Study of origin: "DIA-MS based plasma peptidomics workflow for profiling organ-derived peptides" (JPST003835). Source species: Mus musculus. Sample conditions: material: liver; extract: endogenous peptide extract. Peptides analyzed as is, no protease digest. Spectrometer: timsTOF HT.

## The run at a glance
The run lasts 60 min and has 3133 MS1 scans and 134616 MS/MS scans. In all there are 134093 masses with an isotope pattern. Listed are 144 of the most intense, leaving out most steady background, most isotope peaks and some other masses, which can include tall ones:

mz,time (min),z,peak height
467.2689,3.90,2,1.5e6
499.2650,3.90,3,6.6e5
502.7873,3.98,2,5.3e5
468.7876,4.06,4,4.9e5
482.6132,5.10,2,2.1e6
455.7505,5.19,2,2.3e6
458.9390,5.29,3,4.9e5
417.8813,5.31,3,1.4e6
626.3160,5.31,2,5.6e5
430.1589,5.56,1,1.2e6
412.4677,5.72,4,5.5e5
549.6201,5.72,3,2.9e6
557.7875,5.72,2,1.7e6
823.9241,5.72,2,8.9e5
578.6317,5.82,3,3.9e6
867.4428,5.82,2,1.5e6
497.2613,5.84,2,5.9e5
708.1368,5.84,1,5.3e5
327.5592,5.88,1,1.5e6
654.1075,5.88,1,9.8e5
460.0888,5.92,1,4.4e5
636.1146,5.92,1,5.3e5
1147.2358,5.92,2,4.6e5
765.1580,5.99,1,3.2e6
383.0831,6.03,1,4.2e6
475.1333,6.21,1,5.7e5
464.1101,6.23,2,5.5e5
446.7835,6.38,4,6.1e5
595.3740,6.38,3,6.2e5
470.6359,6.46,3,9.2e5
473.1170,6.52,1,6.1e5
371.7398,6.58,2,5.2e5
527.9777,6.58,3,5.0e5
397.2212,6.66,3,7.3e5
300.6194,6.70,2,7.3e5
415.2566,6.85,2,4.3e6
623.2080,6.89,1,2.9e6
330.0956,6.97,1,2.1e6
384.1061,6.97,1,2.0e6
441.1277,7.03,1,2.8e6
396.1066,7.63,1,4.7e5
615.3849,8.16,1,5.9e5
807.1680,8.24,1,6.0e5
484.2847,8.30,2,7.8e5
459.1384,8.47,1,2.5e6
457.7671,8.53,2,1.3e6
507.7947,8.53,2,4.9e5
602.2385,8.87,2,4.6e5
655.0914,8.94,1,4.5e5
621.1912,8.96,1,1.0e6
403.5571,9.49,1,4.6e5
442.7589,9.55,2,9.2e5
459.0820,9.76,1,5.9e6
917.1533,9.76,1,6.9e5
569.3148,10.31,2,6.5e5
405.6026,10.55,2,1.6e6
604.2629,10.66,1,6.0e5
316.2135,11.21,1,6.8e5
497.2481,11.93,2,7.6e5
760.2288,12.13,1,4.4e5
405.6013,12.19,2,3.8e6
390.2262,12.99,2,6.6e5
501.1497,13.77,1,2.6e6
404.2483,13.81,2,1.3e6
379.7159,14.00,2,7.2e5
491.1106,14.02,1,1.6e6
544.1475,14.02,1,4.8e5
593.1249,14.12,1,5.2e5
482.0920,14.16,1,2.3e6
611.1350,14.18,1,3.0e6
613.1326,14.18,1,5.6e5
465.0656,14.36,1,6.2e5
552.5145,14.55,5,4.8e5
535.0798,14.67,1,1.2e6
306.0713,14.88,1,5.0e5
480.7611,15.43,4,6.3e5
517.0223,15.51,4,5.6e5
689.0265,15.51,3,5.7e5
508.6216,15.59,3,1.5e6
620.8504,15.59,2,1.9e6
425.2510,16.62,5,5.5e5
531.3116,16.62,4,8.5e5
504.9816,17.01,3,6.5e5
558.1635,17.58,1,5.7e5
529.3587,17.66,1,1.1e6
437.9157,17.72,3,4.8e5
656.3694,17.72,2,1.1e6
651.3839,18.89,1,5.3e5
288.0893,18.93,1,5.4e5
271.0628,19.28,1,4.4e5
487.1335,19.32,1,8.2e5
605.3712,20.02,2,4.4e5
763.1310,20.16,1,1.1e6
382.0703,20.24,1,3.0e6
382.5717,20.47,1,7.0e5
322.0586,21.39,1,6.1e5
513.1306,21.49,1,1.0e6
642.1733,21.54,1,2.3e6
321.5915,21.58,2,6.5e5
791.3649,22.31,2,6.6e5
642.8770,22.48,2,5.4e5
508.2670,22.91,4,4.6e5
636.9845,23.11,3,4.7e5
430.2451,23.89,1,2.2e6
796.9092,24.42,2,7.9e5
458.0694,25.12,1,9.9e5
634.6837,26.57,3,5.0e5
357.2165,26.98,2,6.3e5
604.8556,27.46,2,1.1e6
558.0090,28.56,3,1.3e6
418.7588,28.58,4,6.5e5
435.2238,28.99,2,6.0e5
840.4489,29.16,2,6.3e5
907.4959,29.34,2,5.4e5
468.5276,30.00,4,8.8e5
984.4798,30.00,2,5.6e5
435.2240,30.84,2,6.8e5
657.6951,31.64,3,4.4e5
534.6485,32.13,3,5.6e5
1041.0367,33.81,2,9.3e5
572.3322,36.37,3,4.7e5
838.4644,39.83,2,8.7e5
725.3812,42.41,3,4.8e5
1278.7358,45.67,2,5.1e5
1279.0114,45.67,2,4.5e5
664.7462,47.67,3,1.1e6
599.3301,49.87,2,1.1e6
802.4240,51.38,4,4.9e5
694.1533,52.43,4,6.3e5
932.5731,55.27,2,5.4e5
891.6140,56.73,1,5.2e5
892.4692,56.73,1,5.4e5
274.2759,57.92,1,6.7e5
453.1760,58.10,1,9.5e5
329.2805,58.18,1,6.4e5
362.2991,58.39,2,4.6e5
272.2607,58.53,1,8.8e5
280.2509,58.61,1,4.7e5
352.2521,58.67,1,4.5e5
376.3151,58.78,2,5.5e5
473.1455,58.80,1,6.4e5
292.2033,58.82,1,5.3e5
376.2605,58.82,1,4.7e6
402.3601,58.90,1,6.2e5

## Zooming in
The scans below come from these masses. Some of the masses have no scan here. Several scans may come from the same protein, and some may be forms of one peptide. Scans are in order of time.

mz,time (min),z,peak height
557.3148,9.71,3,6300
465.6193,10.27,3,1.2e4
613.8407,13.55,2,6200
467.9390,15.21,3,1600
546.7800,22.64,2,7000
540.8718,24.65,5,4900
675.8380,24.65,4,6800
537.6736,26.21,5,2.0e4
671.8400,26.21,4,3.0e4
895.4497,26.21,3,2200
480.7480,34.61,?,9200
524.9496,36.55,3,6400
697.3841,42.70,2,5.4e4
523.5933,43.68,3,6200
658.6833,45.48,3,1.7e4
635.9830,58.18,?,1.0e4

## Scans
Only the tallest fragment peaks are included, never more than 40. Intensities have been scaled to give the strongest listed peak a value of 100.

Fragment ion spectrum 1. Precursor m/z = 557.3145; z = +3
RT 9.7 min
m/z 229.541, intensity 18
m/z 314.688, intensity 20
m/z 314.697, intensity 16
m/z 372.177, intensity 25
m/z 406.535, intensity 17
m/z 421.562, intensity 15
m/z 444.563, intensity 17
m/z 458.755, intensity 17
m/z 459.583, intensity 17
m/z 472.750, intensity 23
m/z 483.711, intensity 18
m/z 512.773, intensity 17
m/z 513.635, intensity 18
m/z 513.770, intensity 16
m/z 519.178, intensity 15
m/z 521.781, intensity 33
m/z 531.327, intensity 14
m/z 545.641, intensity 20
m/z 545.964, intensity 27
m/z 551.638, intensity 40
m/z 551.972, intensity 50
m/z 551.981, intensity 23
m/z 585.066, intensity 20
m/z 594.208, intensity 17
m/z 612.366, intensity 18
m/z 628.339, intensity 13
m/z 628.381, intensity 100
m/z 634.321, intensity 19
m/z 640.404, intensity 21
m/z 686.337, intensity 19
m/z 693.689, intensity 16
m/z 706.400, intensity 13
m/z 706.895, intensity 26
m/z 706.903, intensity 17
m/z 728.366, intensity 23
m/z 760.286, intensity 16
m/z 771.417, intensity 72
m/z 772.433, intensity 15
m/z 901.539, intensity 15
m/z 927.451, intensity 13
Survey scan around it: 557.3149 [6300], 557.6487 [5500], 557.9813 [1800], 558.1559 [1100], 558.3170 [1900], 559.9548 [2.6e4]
Assigned peaks:
mz,ion
314.688,y5++
512.773,b9-H2O++
521.781,b9++
531.327,y4
551.638,precursor-NH3+++
551.972,precursor-NH3+++ 13C
628.381,y5
706.895,y12++
771.417,y13++
Best match: KEGIREETVPLRKD, probability 90%
Protein: Proteasome subunit beta type-1 (Psmb1, O09061)

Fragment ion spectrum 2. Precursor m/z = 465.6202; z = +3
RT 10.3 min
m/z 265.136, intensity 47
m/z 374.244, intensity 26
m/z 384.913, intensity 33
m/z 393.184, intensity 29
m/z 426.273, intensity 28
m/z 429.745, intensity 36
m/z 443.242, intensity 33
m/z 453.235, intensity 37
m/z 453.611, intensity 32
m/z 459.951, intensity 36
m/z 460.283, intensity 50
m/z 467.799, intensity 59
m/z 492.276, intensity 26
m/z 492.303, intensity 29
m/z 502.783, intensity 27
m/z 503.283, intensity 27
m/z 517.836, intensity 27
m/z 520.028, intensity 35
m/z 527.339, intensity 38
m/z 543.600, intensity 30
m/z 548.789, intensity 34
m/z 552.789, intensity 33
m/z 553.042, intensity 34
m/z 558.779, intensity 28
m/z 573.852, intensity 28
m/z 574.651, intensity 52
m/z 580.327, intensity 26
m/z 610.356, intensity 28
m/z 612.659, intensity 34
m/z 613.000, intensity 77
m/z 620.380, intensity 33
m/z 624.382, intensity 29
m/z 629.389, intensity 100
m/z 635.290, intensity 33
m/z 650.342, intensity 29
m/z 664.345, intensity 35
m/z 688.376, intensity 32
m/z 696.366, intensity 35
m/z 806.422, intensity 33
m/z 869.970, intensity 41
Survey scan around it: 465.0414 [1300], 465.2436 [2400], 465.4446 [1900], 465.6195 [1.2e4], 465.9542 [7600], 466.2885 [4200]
Assigned peaks: none made
Best match: unknown

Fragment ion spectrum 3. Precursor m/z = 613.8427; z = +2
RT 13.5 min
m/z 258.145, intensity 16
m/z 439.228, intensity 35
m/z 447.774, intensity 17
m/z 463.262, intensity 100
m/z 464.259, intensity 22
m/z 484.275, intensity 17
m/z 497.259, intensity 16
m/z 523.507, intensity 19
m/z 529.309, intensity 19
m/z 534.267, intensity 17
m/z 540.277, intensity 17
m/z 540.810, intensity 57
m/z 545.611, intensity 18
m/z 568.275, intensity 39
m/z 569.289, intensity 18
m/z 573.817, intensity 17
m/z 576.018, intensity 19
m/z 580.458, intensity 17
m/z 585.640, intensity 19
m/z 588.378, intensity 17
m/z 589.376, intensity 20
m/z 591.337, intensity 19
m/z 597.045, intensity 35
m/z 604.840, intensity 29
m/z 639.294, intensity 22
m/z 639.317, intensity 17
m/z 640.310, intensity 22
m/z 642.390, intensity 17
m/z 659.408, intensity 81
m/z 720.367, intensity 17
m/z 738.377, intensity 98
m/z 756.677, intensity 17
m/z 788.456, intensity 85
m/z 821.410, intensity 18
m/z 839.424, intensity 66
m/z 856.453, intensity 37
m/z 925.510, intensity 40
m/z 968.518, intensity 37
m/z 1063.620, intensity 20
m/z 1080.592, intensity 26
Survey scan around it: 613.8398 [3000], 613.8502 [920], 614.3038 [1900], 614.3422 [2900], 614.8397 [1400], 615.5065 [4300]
Assigned peaks:
mz,ion
439.228,b4
463.262,y8++
540.277,a5
540.810,b10++
568.275,b5
588.378,y5
604.840,precursor-H2O++
639.317,b6
642.390,y6-NH3
659.408,y6
720.367,b7-H2O
738.377,b7
788.456,y7
821.410,b8-H2O
839.424,b8
925.510,y8
1080.592,b10
Best match: TSIHEAVTKIQ, probability 99%
Protein: Aspartate aminotransferase, cytoplasmic (Got1, P05201)

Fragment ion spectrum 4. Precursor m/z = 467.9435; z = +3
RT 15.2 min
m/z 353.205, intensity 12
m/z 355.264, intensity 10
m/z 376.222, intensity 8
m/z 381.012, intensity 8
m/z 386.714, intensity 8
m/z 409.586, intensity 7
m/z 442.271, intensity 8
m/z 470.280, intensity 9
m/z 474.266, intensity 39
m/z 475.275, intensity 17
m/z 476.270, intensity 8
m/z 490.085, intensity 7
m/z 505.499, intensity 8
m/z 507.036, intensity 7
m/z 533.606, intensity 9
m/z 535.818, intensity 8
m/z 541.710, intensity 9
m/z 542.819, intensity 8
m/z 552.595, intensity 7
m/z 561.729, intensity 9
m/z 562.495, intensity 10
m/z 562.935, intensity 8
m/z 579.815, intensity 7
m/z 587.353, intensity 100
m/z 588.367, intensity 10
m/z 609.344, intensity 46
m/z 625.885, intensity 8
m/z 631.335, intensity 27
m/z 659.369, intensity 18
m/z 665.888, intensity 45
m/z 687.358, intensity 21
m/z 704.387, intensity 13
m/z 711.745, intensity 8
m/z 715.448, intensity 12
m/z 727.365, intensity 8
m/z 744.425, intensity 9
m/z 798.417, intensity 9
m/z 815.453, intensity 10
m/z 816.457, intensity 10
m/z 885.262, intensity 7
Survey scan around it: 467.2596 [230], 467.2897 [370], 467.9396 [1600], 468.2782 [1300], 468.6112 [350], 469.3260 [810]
Assigned peaks:
mz,ion
474.266,y4
587.353,y5
609.344,y11++
659.369,a7
665.888,y12++
687.358,b7
715.448,y6
798.417,b8-NH3
815.453,b8
816.457,b8 13C
Best match: ALARSGMKIGRIE, probability 90%
Protein: Small ribosomal subunit protein uS11 (Rps14, P62264)

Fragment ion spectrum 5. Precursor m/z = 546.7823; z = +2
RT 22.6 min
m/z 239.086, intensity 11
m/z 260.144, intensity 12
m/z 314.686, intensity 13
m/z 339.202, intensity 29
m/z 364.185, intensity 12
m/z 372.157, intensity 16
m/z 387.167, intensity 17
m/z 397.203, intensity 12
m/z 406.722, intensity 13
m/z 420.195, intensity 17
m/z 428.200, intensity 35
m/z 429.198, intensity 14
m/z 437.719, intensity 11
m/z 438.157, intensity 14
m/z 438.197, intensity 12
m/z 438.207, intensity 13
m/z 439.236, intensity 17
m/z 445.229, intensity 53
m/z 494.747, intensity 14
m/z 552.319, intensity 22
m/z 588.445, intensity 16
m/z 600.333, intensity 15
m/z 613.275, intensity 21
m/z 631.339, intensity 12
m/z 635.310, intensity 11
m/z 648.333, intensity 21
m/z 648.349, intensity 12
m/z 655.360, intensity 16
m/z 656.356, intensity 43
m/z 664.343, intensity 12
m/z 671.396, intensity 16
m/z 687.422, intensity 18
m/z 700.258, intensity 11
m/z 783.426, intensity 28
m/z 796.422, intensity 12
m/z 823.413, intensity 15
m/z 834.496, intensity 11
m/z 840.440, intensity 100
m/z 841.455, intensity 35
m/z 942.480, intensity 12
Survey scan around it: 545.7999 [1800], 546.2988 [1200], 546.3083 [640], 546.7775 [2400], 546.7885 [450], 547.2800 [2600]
Assigned peaks:
mz,ion
260.144,b2
339.202,internal PIQ
420.195,y4-H2O
428.200,b4-NH3
438.197,y4
445.229,b4
648.333,y6
655.360,b6
783.426,b7
823.413,b8-NH3
840.440,b8
Best match: MKANPIQGFS, probability 99%
Protein: Cytochrome c oxidase subunit 4 isoform 1, mitochondrial (Cox4i1, P19783)

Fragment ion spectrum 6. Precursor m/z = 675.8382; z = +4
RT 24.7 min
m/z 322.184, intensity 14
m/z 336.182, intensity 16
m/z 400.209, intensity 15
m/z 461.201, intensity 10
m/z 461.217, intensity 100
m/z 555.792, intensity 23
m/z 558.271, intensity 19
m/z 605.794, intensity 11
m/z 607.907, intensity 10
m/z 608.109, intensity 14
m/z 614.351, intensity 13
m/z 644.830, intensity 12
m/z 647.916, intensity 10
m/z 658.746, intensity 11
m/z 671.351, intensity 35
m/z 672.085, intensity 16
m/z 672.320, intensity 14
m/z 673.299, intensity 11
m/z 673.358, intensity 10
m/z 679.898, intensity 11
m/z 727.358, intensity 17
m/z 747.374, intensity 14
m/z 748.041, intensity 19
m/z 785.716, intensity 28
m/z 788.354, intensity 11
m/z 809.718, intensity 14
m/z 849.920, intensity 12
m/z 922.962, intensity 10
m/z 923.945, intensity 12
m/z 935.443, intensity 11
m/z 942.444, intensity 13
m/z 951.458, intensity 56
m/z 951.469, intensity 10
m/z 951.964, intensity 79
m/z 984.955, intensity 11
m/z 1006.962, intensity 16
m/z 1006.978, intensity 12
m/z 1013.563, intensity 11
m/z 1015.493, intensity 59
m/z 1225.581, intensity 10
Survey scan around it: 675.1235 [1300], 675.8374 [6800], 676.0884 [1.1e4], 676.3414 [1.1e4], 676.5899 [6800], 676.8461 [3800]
Assigned peaks:
mz,ion
336.182,b6++
400.209,b7++
461.217,b4
558.271,b5
671.351,b6
747.374,y18+++
922.962,y14++
942.444,y15-H2O++
951.458,y15++
951.964,y15++ 13C
1006.978,y16-NH3++
1015.493,y16++
1225.581,y9
Best match: M[+15.9949]KANPIQGFSAKWDYDKNEWKK, probability 90%
Protein: Cytochrome c oxidase subunit 4 isoform 1, mitochondrial (Cox4i1, P19783)

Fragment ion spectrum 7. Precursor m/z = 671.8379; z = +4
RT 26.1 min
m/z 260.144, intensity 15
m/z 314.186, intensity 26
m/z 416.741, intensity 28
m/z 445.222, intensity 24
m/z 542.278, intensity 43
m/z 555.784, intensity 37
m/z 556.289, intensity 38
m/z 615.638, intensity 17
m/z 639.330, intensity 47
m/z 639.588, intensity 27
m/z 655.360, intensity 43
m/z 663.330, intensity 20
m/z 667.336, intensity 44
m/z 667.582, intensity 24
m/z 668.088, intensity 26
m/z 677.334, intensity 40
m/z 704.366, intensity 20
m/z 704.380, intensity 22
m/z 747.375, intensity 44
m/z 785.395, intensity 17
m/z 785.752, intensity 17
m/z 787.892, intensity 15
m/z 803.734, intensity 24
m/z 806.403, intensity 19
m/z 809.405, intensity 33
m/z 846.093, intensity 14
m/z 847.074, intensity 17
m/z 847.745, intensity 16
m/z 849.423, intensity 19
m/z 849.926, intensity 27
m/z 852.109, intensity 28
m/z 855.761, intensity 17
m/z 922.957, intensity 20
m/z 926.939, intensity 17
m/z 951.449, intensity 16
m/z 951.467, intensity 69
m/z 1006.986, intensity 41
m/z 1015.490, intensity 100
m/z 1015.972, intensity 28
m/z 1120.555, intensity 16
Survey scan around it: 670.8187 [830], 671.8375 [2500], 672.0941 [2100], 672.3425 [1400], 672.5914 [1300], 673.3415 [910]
Relative to scan 6, the neutral mass is about 16.00 Da lighter. Shared peaks include scan 6's y14++, y15++, y16++ and y18+++. Moved by the same mass: scan 6's b4 to 445.222, b5 to 542.278, b6 to 655.360.
Assigned peaks:
mz,ion
260.144,b2
416.741,y6++
445.222,b4
542.278,b5
555.784,y8++
556.289,y8++ 13C
615.638,y14+++
655.360,b6
667.336,precursor-H2O++++
667.582,precursor-NH3++++
677.334,y16+++
704.366,y5
747.375,y18+++
785.395,y19+++
787.892,b14++
849.423,y13++
849.926,y13++ 13C
922.957,y14++
926.939,b16++
951.467,y15++
1006.986,y16-NH3++
1015.490,y16++
1120.555,y18++
Best match: MKANPIQGFSAKWDYDKNEWKK, probability 99%
Protein: Cytochrome c oxidase subunit 4 isoform 1, mitochondrial (Cox4i1, P19783)

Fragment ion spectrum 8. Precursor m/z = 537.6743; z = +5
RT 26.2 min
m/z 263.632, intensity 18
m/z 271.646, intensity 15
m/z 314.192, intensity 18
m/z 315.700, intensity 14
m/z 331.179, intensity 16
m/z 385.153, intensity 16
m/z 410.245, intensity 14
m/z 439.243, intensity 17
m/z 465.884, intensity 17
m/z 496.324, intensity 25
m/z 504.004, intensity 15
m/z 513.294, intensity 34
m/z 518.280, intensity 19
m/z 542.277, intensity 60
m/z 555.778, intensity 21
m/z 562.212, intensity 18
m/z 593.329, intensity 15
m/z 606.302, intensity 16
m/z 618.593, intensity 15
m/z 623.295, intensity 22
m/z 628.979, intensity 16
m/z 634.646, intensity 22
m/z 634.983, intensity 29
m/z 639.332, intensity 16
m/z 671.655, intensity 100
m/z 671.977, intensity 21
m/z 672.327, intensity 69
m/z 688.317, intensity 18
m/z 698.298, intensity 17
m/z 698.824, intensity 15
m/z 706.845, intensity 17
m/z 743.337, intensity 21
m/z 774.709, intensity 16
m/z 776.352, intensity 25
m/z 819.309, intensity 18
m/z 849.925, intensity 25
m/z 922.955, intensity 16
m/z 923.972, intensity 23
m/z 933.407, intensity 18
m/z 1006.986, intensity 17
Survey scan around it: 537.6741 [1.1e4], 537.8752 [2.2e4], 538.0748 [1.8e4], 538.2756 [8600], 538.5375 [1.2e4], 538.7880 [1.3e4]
Same neutral mass as scan 7, in a different charge state and at about the same time. Recurring here: scan 7's b5, y8++ and y14++.
Assigned peaks:
mz,ion
271.646,b5++
331.179,b3
542.277,b5
555.778,y8++
634.646,y15+++
634.983,y15+++ 13C
922.955,y14++
1006.986,y16-NH3++
Best match: MKANPIQGFSAKWDYDKNEWKK, probability 60%; alternatively another sequence or form, probability 40%
Protein: Cytochrome c oxidase subunit 4 isoform 1, mitochondrial (Cox4i1, P19783), if the peptide is right

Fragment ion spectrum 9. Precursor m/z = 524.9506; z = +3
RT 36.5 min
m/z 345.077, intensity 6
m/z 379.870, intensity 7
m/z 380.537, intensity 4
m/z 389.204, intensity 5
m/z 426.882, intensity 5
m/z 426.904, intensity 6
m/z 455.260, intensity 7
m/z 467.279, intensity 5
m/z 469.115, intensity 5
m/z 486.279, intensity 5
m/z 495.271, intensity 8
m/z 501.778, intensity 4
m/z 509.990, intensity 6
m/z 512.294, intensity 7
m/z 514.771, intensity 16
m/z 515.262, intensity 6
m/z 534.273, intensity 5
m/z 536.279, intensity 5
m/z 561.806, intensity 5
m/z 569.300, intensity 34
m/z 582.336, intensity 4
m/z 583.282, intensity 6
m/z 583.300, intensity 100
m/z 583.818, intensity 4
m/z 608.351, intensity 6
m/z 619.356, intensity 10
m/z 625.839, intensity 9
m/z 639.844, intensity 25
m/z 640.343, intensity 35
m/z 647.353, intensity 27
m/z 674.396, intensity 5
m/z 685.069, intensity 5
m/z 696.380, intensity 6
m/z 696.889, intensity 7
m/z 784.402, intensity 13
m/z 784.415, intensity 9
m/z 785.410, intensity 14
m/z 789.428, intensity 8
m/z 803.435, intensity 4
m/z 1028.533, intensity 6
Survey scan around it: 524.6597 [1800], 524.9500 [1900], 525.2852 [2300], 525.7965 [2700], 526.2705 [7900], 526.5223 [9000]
Assigned peaks:
mz,ion
495.271,internal IHPF
514.771,b8++
534.273,b4
583.300,b9++
619.356,a5
639.844,b10++
640.343,b10++ 13C
647.353,b5
696.380,b11++
696.889,b11++ 13C
784.415,b6
789.428,y6
1028.533,b8
Best match: DRVYIHPFHLLY, probability 99%
Protein: Angiotensinogen (Agt, P11859)

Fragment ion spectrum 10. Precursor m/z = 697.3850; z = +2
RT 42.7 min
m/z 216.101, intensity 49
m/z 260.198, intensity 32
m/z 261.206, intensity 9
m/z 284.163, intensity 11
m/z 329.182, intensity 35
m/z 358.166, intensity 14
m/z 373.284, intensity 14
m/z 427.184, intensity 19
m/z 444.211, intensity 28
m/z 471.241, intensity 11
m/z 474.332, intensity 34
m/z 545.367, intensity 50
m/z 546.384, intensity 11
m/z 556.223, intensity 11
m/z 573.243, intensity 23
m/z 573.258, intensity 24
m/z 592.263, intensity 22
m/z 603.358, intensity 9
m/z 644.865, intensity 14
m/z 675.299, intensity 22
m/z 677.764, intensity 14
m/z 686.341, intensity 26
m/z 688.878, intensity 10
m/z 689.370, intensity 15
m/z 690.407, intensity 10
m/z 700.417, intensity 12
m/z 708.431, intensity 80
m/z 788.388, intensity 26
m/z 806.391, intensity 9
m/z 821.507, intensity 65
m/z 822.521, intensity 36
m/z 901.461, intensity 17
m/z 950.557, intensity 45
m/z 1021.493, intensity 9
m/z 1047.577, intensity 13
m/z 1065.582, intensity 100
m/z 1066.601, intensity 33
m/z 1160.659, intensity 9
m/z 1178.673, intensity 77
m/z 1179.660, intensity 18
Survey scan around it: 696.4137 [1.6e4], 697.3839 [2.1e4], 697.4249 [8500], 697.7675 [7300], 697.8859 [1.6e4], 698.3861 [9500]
Assigned peaks:
mz,ion
216.101,b2
260.198,y2
329.182,b3
358.166,internal IDE
373.284,y3
427.184,b4-NH3
444.211,b4
474.332,y4
545.367,y5
556.223,b5-NH3
573.258,b5
644.865,y11-H2O++
686.341,b6
688.878,precursor-NH3++
708.431,y6
821.507,y7
950.557,y8
1021.493,b9
1047.577,y9-H2O
1065.582,y9
1160.659,y10-H2O
1178.673,y10
Best match: SQIDELYATIKI, probability 99%
Protein: Long-chain-fatty-acid--CoA ligase 1 (Acsl1, P41216)

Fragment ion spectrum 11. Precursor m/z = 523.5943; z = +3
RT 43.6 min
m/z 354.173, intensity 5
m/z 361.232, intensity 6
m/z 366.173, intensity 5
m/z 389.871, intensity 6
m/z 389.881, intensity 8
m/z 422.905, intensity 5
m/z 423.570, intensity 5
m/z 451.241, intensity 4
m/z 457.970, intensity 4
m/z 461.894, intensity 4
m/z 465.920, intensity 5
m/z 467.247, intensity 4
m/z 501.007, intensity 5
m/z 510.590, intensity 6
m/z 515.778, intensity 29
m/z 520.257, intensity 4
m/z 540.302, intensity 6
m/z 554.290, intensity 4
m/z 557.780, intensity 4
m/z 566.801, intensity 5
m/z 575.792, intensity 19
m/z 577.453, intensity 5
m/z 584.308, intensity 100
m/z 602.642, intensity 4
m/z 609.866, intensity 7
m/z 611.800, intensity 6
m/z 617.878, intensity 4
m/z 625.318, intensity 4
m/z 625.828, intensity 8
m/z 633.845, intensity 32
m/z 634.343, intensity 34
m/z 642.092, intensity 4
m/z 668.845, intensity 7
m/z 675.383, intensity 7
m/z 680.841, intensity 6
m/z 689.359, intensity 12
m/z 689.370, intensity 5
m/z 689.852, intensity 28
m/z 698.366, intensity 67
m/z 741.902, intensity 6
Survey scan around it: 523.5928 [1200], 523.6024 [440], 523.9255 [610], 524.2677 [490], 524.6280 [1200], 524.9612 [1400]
Assigned peaks:
mz,ion
389.871,y8+++
515.778,y7++
575.792,y8-NH3++
584.308,y8++
625.318,y9-NH3++
633.845,y9++
634.343,y9++ 13C
689.359,y10-H2O++
689.852,y10-NH3++
698.366,y10++
Best match: [+42.0106]-MEVHELFRYFR, probability 90%
Protein: Long-chain-fatty-acid--CoA ligase 1 (Acsl1, P41216)

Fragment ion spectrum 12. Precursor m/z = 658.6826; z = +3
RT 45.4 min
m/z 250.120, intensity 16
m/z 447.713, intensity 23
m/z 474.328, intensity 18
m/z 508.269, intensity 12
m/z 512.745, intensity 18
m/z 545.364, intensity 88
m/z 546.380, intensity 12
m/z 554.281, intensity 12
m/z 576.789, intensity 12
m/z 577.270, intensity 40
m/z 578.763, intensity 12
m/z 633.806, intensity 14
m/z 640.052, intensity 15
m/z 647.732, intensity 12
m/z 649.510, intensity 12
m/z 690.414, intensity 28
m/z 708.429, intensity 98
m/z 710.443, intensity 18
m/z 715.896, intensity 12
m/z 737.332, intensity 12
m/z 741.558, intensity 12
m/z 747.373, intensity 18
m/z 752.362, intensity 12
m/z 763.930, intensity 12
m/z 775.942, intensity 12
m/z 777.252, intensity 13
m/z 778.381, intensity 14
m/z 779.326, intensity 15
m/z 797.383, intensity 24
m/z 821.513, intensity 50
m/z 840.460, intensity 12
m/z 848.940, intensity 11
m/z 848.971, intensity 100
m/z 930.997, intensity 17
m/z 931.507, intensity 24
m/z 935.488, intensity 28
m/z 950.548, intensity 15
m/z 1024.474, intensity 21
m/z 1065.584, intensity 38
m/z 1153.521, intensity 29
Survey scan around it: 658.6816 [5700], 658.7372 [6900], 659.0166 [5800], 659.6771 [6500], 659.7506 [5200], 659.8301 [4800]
Compared with scan 10, this peptide measures about 580.27 Da heavier. The peaks in common include that scan's y4, y5, y6, y7, y8 and y9. Shifted by that mass: scan 10's b4 to 1024.474 (b8 here), b5 to 1153.521 (b9 here).
Assigned peaks:
mz,ion
250.120,a2
474.328,y4
512.745,b8++
545.364,y5
577.270,b9++
633.806,b10++
690.414,y6-H2O
708.429,y6
821.513,y7
840.460,y14-NH3++
848.971,y14++
950.548,y8
1024.474,b8
1065.584,y9
1153.521,b9
Best match: NYFRSQIDELYATIKI, probability 90%
Protein: Long-chain-fatty-acid--CoA ligase 1 (Acsl1, P41216)

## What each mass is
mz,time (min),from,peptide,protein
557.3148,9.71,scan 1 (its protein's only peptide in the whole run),KEGIREETVPLRKD,Psmb1 (rests on one peptide)
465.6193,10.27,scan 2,not assigned,-
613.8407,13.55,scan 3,TSIHEAVTKIQ,Got1
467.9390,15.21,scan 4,ALARSGMKIGRIE,Rps14
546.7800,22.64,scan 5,MKANPIQGFS,Cox4i1
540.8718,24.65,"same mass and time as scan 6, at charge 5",M[+15.9949]KANPIQGFSAKWDYDKNEWKK,Cox4i1
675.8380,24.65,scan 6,M[+15.9949]KANPIQGFSAKWDYDKNEWKK,Cox4i1
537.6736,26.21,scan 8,MKANPIQGFSAKWDYDKNEWKK (uncertain),"Cox4i1, if the peptide is right"
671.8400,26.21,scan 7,MKANPIQGFSAKWDYDKNEWKK,Cox4i1
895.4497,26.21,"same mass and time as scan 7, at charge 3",MKANPIQGFSAKWDYDKNEWKK,Cox4i1
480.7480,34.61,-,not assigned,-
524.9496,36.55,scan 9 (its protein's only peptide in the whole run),DRVYIHPFHLLY,Agt (rests on one peptide)
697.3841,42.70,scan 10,SQIDELYATIKI,Acsl1
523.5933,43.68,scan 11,[+42.0106]-MEVHELFRYFR,Acsl1
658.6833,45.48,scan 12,NYFRSQIDELYATIKI,Acsl1
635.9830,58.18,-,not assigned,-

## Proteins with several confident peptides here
- Scans 5, 6 and 7: 2 peptides of Cytochrome c oxidase subunit 4 isoform 1, mitochondrial (Cox4i1, P19783). These scans cover residues 148-169 of its 169 residues. Scan 8 may belong here too.
- Scans 10, 11 and 12: 3 peptides of Long-chain-fatty-acid--CoA ligase 1 (Acsl1, P41216). These scans cover residues 1-11 and 684-699 of its 699 residues.